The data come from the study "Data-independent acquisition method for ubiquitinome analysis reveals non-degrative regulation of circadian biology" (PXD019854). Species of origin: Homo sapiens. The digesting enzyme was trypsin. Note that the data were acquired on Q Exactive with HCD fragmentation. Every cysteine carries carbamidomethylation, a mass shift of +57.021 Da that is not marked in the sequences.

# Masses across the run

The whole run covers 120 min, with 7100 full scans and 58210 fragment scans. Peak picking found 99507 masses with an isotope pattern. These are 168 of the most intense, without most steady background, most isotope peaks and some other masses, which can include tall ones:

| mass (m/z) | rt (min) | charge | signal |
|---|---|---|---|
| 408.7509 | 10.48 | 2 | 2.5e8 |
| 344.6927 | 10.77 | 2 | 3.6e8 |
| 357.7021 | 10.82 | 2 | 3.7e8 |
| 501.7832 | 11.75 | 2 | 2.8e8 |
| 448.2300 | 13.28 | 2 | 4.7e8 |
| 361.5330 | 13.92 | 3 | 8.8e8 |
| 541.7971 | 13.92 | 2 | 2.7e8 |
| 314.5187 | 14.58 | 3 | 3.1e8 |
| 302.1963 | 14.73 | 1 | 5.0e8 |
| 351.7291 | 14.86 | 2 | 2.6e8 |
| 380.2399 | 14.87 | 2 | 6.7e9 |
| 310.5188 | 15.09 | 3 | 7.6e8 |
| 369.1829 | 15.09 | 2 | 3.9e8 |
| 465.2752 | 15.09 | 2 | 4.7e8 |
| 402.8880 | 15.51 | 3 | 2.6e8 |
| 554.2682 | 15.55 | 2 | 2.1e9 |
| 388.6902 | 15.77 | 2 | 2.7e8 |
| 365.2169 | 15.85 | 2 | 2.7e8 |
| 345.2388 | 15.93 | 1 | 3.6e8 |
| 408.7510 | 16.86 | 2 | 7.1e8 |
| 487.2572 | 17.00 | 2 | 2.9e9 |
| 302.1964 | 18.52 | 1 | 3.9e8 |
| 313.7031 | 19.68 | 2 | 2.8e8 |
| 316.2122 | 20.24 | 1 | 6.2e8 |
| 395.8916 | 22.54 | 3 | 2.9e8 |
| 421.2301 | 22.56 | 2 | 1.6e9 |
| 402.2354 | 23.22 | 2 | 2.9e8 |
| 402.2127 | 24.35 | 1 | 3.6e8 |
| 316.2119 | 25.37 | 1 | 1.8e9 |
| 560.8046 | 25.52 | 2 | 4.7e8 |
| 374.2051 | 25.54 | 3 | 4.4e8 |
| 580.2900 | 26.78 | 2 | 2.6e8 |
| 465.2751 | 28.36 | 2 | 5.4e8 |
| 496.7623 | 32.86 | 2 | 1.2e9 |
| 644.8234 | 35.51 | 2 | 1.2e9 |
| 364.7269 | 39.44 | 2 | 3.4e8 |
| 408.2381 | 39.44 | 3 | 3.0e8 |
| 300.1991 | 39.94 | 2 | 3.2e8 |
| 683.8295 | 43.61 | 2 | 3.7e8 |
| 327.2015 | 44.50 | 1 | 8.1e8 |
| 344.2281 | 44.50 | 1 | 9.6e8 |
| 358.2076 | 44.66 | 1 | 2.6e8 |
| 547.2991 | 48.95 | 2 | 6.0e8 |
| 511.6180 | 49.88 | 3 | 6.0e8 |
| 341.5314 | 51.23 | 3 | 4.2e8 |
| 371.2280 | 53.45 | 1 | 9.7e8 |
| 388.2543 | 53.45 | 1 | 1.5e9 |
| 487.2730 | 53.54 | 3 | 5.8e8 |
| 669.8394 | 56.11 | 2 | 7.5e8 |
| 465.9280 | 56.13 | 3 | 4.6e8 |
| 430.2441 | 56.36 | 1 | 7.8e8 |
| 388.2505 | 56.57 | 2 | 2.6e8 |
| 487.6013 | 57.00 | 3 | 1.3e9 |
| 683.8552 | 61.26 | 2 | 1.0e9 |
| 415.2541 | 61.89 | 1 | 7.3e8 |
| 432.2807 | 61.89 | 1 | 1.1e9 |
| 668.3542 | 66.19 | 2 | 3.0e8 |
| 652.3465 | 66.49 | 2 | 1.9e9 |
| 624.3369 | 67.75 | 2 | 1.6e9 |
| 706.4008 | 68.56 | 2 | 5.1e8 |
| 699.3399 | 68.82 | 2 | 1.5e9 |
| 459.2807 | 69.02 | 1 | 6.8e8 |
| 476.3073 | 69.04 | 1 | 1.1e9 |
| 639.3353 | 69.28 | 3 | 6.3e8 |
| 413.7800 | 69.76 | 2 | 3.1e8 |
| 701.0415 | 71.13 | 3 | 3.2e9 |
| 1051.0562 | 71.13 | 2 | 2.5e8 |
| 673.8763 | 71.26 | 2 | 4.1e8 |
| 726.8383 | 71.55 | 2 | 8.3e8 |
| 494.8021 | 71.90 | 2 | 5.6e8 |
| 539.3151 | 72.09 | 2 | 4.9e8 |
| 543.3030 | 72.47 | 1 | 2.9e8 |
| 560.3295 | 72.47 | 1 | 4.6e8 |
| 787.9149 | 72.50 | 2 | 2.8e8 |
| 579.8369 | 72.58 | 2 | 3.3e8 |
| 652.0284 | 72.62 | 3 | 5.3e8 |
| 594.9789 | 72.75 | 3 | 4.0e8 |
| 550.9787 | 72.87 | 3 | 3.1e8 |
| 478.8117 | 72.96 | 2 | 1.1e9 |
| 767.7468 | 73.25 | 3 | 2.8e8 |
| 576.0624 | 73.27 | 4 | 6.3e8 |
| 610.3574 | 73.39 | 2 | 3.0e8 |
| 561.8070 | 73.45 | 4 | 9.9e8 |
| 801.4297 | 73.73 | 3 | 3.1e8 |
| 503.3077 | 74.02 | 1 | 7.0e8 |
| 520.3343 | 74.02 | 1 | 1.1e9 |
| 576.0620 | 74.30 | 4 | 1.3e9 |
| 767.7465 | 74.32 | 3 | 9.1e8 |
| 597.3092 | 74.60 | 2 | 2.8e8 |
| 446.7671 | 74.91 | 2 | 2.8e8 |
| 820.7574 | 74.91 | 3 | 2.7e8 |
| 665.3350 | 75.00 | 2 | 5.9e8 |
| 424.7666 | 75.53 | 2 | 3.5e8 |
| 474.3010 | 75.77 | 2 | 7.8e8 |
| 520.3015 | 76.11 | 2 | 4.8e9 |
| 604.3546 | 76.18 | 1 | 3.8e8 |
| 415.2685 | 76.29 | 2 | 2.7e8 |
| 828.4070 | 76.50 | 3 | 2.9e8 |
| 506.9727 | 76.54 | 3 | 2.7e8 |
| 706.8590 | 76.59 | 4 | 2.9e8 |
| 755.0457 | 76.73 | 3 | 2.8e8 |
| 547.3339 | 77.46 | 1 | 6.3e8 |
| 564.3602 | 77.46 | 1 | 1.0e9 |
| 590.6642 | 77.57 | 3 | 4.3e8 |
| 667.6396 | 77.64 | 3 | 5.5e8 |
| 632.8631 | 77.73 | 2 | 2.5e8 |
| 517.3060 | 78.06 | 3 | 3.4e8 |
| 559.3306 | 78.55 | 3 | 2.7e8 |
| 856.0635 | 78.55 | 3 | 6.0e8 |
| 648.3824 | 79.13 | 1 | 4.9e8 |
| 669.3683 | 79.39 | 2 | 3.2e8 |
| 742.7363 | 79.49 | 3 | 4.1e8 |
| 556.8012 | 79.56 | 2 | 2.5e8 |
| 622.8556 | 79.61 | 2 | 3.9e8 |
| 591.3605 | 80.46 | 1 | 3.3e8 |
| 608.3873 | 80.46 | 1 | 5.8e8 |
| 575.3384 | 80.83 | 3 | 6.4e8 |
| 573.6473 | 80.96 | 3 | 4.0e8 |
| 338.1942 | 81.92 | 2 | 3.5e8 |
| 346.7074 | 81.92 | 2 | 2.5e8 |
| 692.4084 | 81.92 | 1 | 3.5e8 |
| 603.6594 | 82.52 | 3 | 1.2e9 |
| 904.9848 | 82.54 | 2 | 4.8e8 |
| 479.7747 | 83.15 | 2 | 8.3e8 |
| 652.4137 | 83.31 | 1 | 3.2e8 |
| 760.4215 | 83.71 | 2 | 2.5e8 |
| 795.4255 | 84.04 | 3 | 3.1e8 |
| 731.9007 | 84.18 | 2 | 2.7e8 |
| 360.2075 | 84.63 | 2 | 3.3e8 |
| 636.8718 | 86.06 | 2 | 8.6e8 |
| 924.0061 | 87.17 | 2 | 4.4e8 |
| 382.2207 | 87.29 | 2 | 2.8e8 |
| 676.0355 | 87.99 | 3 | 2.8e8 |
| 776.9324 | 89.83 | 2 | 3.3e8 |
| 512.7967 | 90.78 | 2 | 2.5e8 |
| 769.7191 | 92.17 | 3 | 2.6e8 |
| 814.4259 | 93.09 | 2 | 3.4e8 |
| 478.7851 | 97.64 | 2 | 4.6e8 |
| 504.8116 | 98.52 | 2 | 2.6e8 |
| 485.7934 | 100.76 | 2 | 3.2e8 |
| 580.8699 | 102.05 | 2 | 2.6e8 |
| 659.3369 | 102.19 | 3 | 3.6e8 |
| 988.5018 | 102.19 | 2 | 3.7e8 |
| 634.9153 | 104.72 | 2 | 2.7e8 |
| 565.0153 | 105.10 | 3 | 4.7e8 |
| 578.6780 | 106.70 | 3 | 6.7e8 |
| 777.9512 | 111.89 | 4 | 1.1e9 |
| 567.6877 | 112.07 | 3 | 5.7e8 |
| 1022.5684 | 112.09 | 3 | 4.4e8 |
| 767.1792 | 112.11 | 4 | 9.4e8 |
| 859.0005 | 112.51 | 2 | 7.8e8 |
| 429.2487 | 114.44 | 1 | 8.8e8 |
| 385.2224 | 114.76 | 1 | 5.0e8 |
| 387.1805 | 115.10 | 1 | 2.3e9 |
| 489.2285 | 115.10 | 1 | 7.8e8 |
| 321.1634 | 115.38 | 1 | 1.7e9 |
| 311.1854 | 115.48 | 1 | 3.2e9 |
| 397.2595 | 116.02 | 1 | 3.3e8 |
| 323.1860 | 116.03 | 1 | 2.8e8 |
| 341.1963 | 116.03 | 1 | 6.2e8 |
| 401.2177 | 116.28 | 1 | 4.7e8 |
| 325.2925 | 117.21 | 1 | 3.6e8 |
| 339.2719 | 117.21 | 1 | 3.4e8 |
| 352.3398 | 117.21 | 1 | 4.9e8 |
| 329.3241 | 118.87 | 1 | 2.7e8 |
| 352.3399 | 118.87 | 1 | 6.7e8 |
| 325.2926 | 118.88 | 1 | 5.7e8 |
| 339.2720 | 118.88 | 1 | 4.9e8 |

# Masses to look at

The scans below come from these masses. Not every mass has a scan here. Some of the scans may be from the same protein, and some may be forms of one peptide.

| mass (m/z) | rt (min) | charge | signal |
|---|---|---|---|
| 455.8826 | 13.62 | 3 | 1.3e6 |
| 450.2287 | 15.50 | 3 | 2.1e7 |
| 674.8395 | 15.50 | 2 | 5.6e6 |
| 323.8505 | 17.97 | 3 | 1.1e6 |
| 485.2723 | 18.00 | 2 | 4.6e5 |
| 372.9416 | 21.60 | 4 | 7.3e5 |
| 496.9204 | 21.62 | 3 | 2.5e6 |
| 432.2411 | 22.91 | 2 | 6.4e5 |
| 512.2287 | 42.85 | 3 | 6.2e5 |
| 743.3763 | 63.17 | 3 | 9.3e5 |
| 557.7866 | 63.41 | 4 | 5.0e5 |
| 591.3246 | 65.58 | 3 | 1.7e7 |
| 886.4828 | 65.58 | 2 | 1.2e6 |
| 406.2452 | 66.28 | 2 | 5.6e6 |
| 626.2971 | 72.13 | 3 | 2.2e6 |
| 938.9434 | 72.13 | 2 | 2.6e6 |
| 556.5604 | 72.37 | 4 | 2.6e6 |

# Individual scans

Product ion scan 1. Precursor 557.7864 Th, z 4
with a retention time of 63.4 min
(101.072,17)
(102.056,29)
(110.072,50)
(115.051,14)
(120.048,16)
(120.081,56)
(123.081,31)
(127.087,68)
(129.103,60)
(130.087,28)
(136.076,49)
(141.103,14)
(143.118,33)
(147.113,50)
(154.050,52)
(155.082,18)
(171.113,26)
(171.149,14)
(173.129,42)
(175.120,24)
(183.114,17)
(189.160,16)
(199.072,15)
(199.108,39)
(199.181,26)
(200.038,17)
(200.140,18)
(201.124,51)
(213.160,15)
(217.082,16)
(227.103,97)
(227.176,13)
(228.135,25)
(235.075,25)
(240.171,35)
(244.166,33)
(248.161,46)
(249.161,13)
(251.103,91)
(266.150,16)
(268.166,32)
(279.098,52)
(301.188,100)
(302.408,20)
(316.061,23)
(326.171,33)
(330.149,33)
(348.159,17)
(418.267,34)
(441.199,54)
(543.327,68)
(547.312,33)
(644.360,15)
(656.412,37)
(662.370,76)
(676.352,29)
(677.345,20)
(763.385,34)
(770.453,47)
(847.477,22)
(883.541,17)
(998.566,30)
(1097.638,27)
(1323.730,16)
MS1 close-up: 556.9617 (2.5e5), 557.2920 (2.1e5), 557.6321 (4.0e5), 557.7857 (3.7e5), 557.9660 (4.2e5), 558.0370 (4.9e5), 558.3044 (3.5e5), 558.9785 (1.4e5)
Fragment matches: immonium Q = 101.072 | immonium E = 102.056 | immonium H = 110.072 | y1-H2O = 129.103 | y1-NH3 = 130.087 | immonium Y = 136.076 | y1 = 147.113 | y4-NH3^2+ = 201.124 | y2 = 248.161 | a2 = 251.103 | b2 = 279.098 | y4 = 418.267 | y5 = 547.312 | y6 = 676.352 | y7 = 763.385
ID: DYIQK(+114.04)HPELNISEEGITK [strong]
Protein: Nucleolar transcription factor 1 (UBTF, P17480)

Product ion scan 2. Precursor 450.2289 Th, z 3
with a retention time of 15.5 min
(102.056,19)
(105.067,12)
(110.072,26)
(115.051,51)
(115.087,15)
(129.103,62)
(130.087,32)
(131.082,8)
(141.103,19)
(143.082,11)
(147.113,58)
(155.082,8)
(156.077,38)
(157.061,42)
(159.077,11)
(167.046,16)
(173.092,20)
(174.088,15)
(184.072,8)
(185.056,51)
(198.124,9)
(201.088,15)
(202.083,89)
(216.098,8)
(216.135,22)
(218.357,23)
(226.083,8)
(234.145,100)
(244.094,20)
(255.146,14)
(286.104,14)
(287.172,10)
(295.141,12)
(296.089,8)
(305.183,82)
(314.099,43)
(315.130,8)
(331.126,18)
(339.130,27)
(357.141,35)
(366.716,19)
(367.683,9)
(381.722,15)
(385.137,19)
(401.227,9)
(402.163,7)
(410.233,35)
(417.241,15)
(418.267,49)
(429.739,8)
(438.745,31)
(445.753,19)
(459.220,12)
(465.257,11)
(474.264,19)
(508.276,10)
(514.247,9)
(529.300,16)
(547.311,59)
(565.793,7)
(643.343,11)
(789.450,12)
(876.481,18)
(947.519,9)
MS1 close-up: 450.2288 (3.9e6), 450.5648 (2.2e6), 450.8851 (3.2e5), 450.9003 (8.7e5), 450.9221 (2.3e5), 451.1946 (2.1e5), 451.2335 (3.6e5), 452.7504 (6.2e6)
Fragment matches: immonium E = 102.056 | internal-AA-CO = 115.087 | y1-H2O = 129.103 | y1-NH3 = 130.087 | internal-AS-CO = 131.082 | internal-AA = 143.082 | y1 = 147.113 | internal-AS = 159.077 | internal-EA-CO = 173.092 | a2 = 174.088 | b2-H2O = 184.072 | b2-NH3 = 185.056 | internal-EA = 201.088 | b2 = 202.083 | internal-NE-CO = 216.098 | y2-H2O = 216.135 | internal-NE-H2O = 226.083 | y2 = 234.145 | internal-NE = 244.094 | y3-H2O = 287.172 | y3 = 305.183 | b3-NH3 = 314.099 | internal-NEA = 315.130 | b3 = 331.126 | b4-NH3 = 385.137 | b4 = 402.163 | y4 = 418.267 | y7-H2O^2+ = 429.739 | y7^2+ = 438.745 | internal-SK(+114.04)E = 459.220 | y8-H2O^2+ = 465.257 | y8^2+ = 474.264 | y5-H2O = 529.300 | y5 = 547.311 | y10-NH3^2+ = 565.793 | y6 = 789.450 | y7 = 876.481 | y8 = 947.519
ID: SNEAASK(+114.04)ELASK [very strong]
Protein: 2-hydroxyacyl-CoA lyase 1 (HACL1, Q9UJ83)

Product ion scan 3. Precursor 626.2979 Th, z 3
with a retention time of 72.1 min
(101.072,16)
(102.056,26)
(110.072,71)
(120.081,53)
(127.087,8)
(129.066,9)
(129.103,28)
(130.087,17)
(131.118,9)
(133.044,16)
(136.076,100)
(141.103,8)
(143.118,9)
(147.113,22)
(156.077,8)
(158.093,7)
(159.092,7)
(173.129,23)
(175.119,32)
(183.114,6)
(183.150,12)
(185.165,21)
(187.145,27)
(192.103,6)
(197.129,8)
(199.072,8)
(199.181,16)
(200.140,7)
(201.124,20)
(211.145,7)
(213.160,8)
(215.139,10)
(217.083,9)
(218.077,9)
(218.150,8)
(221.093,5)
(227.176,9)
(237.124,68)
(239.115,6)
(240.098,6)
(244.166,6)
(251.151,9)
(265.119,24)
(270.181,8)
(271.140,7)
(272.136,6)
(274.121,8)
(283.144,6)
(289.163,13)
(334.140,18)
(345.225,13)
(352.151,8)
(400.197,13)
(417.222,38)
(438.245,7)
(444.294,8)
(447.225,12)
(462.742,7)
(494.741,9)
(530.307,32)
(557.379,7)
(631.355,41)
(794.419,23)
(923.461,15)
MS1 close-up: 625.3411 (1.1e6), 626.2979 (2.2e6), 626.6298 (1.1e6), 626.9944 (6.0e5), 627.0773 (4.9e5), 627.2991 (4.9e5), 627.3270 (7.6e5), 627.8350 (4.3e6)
Fragment matches: immonium Q = 101.072 | immonium E = 102.056 | immonium C(cam) = 133.044 | immonium Y = 136.076 | y1-NH3 = 158.093 | internal-SI-CO = 173.129 | y1 = 175.119 | internal-SI-H2O = 183.114 | internal-TI-CO = 187.145 | internal-TI-H2O = 197.129 | internal-SE-H2O = 199.072 | internal-IL-CO = 199.181 | internal-SI = 201.124 | internal-TI = 215.139 | internal-SE = 217.083 | internal-IL = 227.176 | a2 = 237.124 | b2 = 265.119 | y2-NH3 = 272.136 | internal-LC = 274.121 | y2 = 289.163 | b3-H2O = 334.140 | b3 = 352.151 | y3-NH3 = 400.197 | y3 = 417.222 | b4-H2O = 447.225 | y4 = 530.307 | y5 = 631.355 | y6 = 794.419 | y7 = 923.461
ID: TYSILCSEEYTIQNR [very strong]
Protein: Cohesin subunit SA-1 (STAG1, Q8WVM7)

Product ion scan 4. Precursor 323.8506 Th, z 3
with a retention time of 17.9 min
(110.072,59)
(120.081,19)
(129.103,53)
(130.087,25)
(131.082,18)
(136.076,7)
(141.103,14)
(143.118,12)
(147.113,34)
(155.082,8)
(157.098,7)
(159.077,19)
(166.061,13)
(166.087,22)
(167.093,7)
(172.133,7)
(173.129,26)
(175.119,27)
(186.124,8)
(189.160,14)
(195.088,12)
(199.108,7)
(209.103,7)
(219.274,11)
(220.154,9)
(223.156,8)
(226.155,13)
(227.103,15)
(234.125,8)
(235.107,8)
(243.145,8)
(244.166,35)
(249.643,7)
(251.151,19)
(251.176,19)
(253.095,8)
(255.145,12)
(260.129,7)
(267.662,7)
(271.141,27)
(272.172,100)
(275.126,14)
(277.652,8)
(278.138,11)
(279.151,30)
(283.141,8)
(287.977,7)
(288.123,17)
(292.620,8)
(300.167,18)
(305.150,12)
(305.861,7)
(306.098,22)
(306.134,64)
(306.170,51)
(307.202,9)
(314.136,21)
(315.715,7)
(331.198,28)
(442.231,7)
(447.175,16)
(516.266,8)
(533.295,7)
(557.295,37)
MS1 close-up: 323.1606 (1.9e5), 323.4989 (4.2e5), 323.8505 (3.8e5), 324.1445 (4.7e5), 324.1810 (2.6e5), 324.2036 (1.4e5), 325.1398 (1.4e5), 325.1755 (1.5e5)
Fragment matches: y1-H2O = 129.103 | y1-NH3 = 130.087 | y1 = 147.113 | y3-H2O^2+ = 157.098 | y2-H2O = 226.155 | y2 = 244.166 | a2 = 272.172 | y5^2+ = 279.151 | b2-NH3 = 283.141 | b2 = 300.167 | internal-PES = 314.136 | y3 = 331.198 | y4-H2O = 442.231 | y5 = 557.295
ID: GK(+114.04)LPESPK [very strong]
Protein: Nucleolar transcription factor 1 (UBTF, P17480)

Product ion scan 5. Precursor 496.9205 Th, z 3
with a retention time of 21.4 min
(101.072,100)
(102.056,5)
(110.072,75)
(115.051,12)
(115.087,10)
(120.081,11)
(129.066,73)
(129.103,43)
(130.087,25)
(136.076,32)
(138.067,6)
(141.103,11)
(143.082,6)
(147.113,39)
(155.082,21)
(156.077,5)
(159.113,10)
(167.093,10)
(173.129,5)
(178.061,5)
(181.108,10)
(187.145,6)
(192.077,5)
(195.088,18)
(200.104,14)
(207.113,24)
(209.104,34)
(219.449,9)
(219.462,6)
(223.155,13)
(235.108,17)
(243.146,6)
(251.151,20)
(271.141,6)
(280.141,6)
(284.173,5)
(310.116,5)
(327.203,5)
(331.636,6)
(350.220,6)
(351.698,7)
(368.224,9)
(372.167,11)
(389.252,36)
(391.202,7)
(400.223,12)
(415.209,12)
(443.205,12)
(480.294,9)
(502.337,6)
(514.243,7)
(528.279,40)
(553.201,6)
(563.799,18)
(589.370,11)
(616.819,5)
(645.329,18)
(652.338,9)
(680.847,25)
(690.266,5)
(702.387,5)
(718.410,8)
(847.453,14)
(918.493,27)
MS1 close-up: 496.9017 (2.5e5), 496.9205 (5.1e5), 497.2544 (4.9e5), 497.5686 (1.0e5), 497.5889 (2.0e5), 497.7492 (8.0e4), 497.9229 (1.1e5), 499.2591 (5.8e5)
Fragment matches: a2 = 101.072 | immonium E = 102.056 | immonium H = 110.072 | internal-AA-CO = 115.087 | b2 = 129.066 | y1-H2O = 129.103 | y1-NH3 = 130.087 | immonium Y = 136.076 | internal-AA = 143.082 | y1 = 147.113 | internal-AH-CO = 181.108 | b3 = 200.104 | internal-AY-CO = 207.113 | internal-AH = 209.104 | internal-AY = 235.108 | internal-AHA = 280.141 | internal-YAH = 372.167 | y2 = 389.252 | internal-AYAH = 443.205 | y3 = 502.337 | y8^2+ = 528.279 | y9^2+ = 563.799 | y4 = 589.370 | y10^2+ = 645.329 | y11^2+ = 680.847 | y5 = 718.410 | y6 = 847.453 | y7 = 918.493
ID: GAAYAHAEESIK(+114.04)K [very strong]
Protein: 2-hydroxyacyl-CoA lyase 1 (HACL1, Q9UJ83)

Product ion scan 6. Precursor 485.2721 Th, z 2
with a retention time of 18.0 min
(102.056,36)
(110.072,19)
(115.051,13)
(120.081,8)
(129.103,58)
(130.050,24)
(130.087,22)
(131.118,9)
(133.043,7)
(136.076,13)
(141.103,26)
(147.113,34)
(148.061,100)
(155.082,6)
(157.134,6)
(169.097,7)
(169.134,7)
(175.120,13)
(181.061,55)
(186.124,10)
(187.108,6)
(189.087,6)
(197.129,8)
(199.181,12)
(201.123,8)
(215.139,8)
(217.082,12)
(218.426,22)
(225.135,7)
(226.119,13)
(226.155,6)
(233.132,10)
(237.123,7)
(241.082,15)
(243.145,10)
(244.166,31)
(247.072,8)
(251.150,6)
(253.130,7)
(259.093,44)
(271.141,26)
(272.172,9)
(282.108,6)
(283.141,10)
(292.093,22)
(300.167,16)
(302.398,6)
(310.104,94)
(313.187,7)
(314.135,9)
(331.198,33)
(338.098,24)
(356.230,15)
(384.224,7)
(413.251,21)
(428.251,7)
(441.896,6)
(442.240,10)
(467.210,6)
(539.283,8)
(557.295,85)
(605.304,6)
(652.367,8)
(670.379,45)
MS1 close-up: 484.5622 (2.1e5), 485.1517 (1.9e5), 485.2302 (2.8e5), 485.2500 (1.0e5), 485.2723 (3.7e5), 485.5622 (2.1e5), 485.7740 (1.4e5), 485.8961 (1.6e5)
Same neutral mass as scan 4, in a different charge state and at about the same time. Shared peaks include scan 4's b2, y1, y2, y3 and y5.
Fragment matches: immonium E = 102.056 | y1-H2O = 129.103 | y1-NH3 = 130.087 | y1 = 147.113 | y2-H2O = 226.155 | y2 = 244.166 | a2 = 272.172 | b2-NH3 = 283.141 | b2 = 300.167 | y3-H2O = 313.187 | internal-PES = 314.135 | y3 = 331.198 | b3 = 413.251 | y5-H2O = 539.283 | y5 = 557.295 | y6-H2O = 652.367 | y6 = 670.379
ID: GK(+114.04)LPESPK [very strong]
Protein: Nucleolar transcription factor 1 (UBTF, P17480)

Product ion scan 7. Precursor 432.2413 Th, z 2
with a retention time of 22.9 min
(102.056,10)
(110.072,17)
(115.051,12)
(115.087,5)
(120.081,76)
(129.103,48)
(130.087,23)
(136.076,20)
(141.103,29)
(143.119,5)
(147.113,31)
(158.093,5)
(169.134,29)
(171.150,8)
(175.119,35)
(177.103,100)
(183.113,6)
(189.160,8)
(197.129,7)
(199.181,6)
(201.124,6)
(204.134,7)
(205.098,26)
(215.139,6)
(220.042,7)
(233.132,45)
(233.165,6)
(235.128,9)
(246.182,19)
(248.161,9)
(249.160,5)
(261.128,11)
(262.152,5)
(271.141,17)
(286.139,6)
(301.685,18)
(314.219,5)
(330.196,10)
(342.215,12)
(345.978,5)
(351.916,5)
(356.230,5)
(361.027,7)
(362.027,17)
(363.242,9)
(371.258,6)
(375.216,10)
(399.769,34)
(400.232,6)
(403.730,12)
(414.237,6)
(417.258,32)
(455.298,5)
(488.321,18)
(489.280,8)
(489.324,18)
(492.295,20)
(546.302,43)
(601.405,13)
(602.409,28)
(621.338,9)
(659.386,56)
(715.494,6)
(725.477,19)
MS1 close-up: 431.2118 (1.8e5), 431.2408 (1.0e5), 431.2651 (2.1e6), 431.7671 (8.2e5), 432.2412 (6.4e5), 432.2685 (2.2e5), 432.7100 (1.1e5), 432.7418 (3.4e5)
Fragment matches: none made
ID: no confident match

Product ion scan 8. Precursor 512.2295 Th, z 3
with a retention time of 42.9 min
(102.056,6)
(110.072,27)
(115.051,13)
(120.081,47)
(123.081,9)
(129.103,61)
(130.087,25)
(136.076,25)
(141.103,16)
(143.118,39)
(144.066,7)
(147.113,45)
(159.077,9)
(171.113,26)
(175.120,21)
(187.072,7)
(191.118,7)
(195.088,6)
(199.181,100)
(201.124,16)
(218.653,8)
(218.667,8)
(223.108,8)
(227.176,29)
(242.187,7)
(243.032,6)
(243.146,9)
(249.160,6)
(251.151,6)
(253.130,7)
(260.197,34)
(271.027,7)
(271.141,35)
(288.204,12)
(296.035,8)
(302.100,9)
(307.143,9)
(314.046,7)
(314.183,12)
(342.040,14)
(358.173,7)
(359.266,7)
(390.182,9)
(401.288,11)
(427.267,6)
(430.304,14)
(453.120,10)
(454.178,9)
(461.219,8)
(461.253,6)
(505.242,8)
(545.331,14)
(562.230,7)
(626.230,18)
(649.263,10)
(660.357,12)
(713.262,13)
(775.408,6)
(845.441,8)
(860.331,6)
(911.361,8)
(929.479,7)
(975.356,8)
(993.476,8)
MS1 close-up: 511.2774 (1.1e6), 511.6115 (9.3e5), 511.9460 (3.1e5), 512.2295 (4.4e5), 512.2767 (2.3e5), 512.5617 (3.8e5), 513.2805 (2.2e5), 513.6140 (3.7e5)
Fragment matches: immonium F = 120.081 | y1-H2O = 129.103 | y1-NH3 = 130.087 | a2 = 143.118 | y1 = 147.113 | b2 = 171.113 | y2 = 307.143 | y3-CH4SO = 390.182 | y3 = 454.178 | internal-AFK(+114.04) = 461.253 | internal-FK(+114.04)D = 505.242 | y5-CH4SO = 562.230 | y5 = 626.230 | y6-CH4SO = 649.263 | y6 = 713.262 | y7 = 860.331 | y8-CH4SO = 911.361 | y8 = 975.356
ID: VAFK(+114.04)DFSGDM(+15.99)CK [very strong]
Protein: Nucleolar transcription factor 1 (UBTF, P17480)

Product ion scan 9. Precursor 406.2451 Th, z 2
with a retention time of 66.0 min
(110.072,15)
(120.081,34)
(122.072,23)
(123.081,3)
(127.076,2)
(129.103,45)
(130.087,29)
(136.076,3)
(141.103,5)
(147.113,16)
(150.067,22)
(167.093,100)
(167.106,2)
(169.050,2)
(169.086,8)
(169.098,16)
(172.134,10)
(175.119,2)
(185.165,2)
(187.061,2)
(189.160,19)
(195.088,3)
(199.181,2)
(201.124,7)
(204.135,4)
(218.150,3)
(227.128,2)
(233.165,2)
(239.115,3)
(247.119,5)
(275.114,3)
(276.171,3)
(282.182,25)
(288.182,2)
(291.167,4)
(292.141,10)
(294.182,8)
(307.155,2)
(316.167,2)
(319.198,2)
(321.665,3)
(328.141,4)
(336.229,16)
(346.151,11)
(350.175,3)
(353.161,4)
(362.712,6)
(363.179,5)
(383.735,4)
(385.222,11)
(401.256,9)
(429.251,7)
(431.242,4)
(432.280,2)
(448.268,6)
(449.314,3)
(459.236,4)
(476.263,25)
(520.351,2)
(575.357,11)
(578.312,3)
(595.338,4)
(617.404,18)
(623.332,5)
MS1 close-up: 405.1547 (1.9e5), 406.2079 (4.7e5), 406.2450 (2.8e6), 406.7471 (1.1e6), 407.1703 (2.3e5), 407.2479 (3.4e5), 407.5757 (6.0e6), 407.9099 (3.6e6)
Fragment matches: none made
ID: none found

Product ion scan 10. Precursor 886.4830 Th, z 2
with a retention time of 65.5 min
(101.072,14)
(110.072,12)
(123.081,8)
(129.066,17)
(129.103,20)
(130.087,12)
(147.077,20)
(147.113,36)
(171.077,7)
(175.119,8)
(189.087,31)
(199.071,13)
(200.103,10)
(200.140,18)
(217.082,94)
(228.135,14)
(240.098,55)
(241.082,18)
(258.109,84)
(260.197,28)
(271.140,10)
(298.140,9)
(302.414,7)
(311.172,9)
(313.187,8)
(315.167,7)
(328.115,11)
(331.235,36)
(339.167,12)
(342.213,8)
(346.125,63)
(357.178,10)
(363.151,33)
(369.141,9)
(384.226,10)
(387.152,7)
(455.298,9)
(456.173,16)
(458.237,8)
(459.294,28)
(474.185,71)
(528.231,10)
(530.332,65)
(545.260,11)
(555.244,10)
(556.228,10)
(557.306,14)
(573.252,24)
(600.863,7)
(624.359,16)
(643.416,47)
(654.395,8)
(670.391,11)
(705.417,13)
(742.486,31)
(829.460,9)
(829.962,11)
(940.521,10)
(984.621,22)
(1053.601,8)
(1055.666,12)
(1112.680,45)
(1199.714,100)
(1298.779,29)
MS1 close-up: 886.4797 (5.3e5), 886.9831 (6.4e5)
Fragment matches: immonium Q = 101.072 | internal-GA = 129.066 | y1-H2O = 129.103 | y1-NH3 = 130.087 | y1 = 147.113 | a2 = 189.087 | b2-H2O = 199.071 | internal-AQ = 200.103 | internal-QV-CO = 200.140 | b2 = 217.082 | internal-QV = 228.135 | internal-EQ-H2O = 240.098 | internal-EQ = 258.109 | y2 = 260.197 | internal-AQA = 271.140 | internal-IAQ = 313.187 | internal-QVS = 315.167 | b3-H2O = 328.115 | y3 = 331.235 | internal-EQV-H2O = 339.167 | internal-K(+114.04)V = 342.213 | b3 = 346.125 | internal-EQV = 357.178 | internal-EEQ-H2O = 369.141 | internal-IAQA = 384.226 | internal-EEQ = 387.152 | internal-K(+114.04)VI = 455.298 | b4-H2O = 456.173 | internal-SGAK(+114.04) = 458.237 | y4 = 459.294 | b4 = 474.185 | y5 = 530.332 | a5 = 545.260 | b5-H2O = 555.244 | b5-NH3 = 556.228 | b5 = 573.252 | y6 = 643.416 | y13-NH3^2+ = 705.417 | y7 = 742.486 | y8 = 984.621 | y9 = 1055.666 | y10 = 1112.680 | y11 = 1199.714 | y12 = 1298.779
ID: SEEQVSGAK(+114.04)VIAQALK [very strong]
Protein: 2-hydroxyacyl-CoA lyase 1 (HACL1, Q9UJ83)

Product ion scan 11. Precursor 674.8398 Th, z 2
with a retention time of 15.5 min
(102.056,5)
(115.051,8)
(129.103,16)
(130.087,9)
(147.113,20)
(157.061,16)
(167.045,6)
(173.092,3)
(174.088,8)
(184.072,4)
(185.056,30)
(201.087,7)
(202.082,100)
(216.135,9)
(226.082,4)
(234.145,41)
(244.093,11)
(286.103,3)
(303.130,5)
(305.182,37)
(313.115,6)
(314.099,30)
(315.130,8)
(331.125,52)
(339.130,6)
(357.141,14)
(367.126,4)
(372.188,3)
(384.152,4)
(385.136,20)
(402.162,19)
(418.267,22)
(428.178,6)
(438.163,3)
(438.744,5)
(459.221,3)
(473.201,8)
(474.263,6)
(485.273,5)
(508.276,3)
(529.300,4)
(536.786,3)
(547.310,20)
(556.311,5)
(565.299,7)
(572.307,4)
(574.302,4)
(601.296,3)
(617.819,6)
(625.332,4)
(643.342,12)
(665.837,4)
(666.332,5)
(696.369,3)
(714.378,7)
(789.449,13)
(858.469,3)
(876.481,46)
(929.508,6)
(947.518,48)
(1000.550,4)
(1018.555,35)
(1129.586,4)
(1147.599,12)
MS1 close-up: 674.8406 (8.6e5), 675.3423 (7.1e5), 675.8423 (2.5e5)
The same neutral mass as scan 2, in a different charge state and at about the same time. Recurring here: that scan's y3, y4, y5, y6, y7, y7^2+, y8 and y8^2+.
Fragment matches: immonium E = 102.056 | y1-H2O = 129.103 | y1-NH3 = 130.087 | y1 = 147.113 | internal-EA-CO = 173.092 | a2 = 174.088 | b2-H2O = 184.072 | b2-NH3 = 185.056 | internal-EA = 201.087 | b2 = 202.082 | y2-H2O = 216.135 | internal-NE-H2O = 226.082 | y2 = 234.145 | internal-NE = 244.093 | a3 = 303.130 | y3 = 305.182 | b3-H2O = 313.115 | b3-NH3 = 314.099 | internal-NEA = 315.130 | b3 = 331.125 | internal-K(+114.04)E = 372.188 | b4-H2O = 384.152 | b4-NH3 = 385.136 | b4 = 402.162 | y4 = 418.267 | y7^2+ = 438.744 | internal-SK(+114.04)E = 459.221 | b5 = 473.201 | y8^2+ = 474.263 | internal-K(+114.04)EL = 485.273 | y5-H2O = 529.300 | y5 = 547.310 | internal-K(+114.04)ELA = 556.311 | y10-H2O^2+ = 565.299 | internal-SK(+114.04)EL = 572.307 | y10^2+ = 574.302 | parent-H2O^2+ = 665.837 | parent-NH3^2+ = 666.332 | y6 = 789.449 | y7-H2O = 858.469 | y7 = 876.481 | y8-H2O = 929.508 | y8 = 947.518 | y9-H2O = 1000.550 | y9 = 1018.555 | y10-H2O = 1129.586 | y10 = 1147.599
ID: SNEAASK(+114.04)ELASK [very strong]
Protein: 2-hydroxyacyl-CoA lyase 1 (HACL1, Q9UJ83)

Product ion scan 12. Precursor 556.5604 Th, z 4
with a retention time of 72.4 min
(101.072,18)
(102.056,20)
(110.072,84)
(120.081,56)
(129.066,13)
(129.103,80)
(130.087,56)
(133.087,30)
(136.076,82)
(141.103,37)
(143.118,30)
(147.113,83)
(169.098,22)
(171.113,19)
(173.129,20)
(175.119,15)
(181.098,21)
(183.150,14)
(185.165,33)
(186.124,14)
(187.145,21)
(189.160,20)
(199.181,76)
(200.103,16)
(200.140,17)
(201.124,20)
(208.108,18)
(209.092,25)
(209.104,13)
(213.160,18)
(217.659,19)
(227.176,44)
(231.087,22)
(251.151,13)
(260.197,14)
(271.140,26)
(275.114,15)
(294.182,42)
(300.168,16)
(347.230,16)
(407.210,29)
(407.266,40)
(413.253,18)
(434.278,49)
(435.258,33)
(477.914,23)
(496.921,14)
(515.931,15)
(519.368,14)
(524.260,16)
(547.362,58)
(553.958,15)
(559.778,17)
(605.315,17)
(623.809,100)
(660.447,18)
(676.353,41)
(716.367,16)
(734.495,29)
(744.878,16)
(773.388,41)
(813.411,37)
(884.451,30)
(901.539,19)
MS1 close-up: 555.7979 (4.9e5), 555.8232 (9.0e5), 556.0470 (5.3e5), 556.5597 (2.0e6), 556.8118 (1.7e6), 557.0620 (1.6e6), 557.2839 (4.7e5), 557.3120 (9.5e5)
Fragment matches: a1 = 101.072 | immonium E = 102.056 | immonium H = 110.072 | internal-GA = 129.066 | y1-H2O = 129.103 | y1-NH3 = 130.087 | immonium Y = 136.076 | internal-IG-CO = 143.118 | y1 = 147.113 | internal-IG = 171.113 | internal-SI-CO = 173.129 | internal-LL-CO = 199.181 | internal-GAA = 200.103 | internal-SI = 201.124 | b2-H2O = 208.108 | b2-NH3 = 209.092 | internal-AH = 209.104 | internal-LL = 227.176 | y2 = 260.197 | internal-GK(+114.04) = 300.168 | y3 = 347.230 | y7^2+ = 407.210 | internal-IGK(+114.04) = 413.253 | b4-H2O = 434.278 | b4-NH3 = 435.258 | y13^3+ = 496.921 | y14^3+ = 515.931 | y9^2+ = 524.260 | b5-H2O = 547.362 | y10^2+ = 559.778 | y5 = 605.315 | y12^2+ = 623.809 | b6-H2O = 660.447 | y6 = 676.353 | y13^2+ = 744.878 | y14^2+ = 773.388 | y7 = 813.411 | y8 = 884.451
ID: QPLLIIGK(+114.04)GAAYAHAEESIK [very strong]
Protein: 2-hydroxyacyl-CoA lyase 1 (HACL1, Q9UJ83)

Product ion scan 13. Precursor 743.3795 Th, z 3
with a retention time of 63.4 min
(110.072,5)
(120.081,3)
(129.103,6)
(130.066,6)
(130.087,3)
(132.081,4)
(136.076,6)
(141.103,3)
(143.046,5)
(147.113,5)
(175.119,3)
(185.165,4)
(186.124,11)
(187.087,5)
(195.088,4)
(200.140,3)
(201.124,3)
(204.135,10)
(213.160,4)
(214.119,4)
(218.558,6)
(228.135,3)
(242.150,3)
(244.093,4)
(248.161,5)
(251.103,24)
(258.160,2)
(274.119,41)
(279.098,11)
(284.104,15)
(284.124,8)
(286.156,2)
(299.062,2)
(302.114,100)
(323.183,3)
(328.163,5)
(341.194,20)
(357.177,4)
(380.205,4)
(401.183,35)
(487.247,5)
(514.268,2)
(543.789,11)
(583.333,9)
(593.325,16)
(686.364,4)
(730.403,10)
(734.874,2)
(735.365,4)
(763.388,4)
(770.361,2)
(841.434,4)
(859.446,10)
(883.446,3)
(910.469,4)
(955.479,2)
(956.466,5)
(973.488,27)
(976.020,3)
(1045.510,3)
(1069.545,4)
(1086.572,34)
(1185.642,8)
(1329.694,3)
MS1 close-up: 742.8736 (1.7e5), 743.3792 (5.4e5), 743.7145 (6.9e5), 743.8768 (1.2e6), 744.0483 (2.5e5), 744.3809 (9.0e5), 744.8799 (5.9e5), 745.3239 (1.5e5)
The same neutral mass as scan 1, at another charge and at about the same time. Recurring here: that scan's b2, y1, y2 and y7.
Fragment matches: immonium H = 110.072 | y1-H2O = 129.103 | y1-NH3 = 130.087 | immonium Y = 136.076 | y1 = 147.113 | y4-NH3^2+ = 201.124 | y2 = 248.161 | a2 = 251.103 | b2 = 279.098 | internal-ELN = 357.177 | y9-NH3^2+ = 487.247 | y10-NH3^2+ = 543.789 | y7 = 763.388 | y8-NH3 = 859.446 | y15-NH3^2+ = 910.469 | y9-NH3 = 973.488 | y10-NH3 = 1086.572 | y12 = 1329.694
ID: DYIQK(+114.04)HPELNISEEGITK [strong]
Protein: Nucleolar transcription factor 1 (UBTF, P17480)

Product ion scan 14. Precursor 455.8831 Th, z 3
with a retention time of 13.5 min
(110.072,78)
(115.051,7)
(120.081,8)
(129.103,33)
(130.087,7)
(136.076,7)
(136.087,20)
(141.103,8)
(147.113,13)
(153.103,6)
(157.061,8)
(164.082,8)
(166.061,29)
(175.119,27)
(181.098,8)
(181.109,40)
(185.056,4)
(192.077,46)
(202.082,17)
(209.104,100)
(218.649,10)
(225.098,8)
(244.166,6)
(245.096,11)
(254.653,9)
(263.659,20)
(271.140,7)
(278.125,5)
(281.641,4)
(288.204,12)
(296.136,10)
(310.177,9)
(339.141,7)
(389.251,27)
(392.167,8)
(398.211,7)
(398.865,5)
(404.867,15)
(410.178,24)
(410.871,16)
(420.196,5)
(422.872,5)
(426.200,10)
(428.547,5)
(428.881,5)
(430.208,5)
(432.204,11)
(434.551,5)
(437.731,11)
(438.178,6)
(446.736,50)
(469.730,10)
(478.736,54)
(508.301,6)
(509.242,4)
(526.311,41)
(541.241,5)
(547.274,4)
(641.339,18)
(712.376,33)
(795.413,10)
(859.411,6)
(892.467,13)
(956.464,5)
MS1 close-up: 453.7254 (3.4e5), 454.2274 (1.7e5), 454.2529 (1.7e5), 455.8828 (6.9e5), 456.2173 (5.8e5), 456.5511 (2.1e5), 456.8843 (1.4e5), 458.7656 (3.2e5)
Fragment matches: immonium H = 110.072 | y1 = 175.119 | a2 = 181.109 | internal-SN = 202.082 | b2 = 209.104 | internal-HS = 225.098 | internal-PM(+15.99) = 245.096 | y4-H2O^2+ = 254.653 | y4^2+ = 263.659 | b3-H2O = 278.125 | y2 = 288.204 | b3 = 296.136 | internal-HSN = 339.141 | y3 = 389.251 | b4-H2O = 392.167 | y7-CH4SO^2+ = 398.211 | b4 = 410.178 | y7^2+ = 430.208 | y11^3+ = 432.204 | parent-CH4SO^3+ = 434.551 | y8-CH4SO^2+ = 446.736 | y8-H2O^2+ = 469.730 | y8^2+ = 478.736 | y4-H2O = 508.301 | y4 = 526.311 | y5 = 641.339 | y6 = 712.376 | y7-CH4SO = 795.413 | y7 = 859.411 | y8-CH4SO = 892.467 | y8 = 956.464
ID: AHSNPM(+15.99)ADHTLR [very strong]
Protein: tRNA (guanine-N(7)-)-methyltransferase (METTL1, Q9UBP6)

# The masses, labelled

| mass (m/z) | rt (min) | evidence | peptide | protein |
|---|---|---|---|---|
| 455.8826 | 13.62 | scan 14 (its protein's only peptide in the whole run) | AHSNPM(+15.99)ADHTLR | METTL1 (rests on one peptide) |
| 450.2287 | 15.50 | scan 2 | SNEAASK(+114.04)ELASK | HACL1 |
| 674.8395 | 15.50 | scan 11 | SNEAASK(+114.04)ELASK | HACL1 |
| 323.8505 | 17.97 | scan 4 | GK(+114.04)LPESPK | UBTF |
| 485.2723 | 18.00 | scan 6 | GK(+114.04)LPESPK | UBTF |
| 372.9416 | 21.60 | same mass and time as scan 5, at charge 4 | GAAYAHAEESIK(+114.04)K | HACL1 |
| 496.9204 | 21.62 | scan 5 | GAAYAHAEESIK(+114.04)K | HACL1 |
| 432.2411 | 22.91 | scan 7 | not assigned | - |
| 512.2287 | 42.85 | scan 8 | VAFK(+114.04)DFSGDM(+15.99)CK | UBTF |
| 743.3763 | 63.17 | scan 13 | DYIQK(+114.04)HPELNISEEGITK | UBTF |
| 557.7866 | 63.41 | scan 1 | DYIQK(+114.04)HPELNISEEGITK | UBTF |
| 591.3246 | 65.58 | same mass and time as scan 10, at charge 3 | SEEQVSGAK(+114.04)VIAQALK | HACL1 |
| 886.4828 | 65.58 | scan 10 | SEEQVSGAK(+114.04)VIAQALK | HACL1 |
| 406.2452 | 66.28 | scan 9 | not assigned | - |
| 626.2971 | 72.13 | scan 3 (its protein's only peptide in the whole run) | TYSILCSEEYTIQNR | STAG1 (rests on one peptide) |
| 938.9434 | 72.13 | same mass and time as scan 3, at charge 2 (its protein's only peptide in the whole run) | TYSILCSEEYTIQNR | STAG1 (rests on one peptide) |
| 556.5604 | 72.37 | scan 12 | QPLLIIGK(+114.04)GAAYAHAEESIK | HACL1 |

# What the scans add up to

- Scans 1, 4, 6, 8 and 13: 3 peptides of Nucleolar transcription factor 1 (UBTF, P17480). These scans cover residues 58-69, 262-279 and 479-486 of its 764 residues.
- Scans 2, 5, 10, 11 and 12: 4 peptides of 2-hydroxyacyl-CoA lyase 1 (HACL1, Q9UJ83). These scans cover residues 10-25, 215-235 and 359-370 of its 578 residues.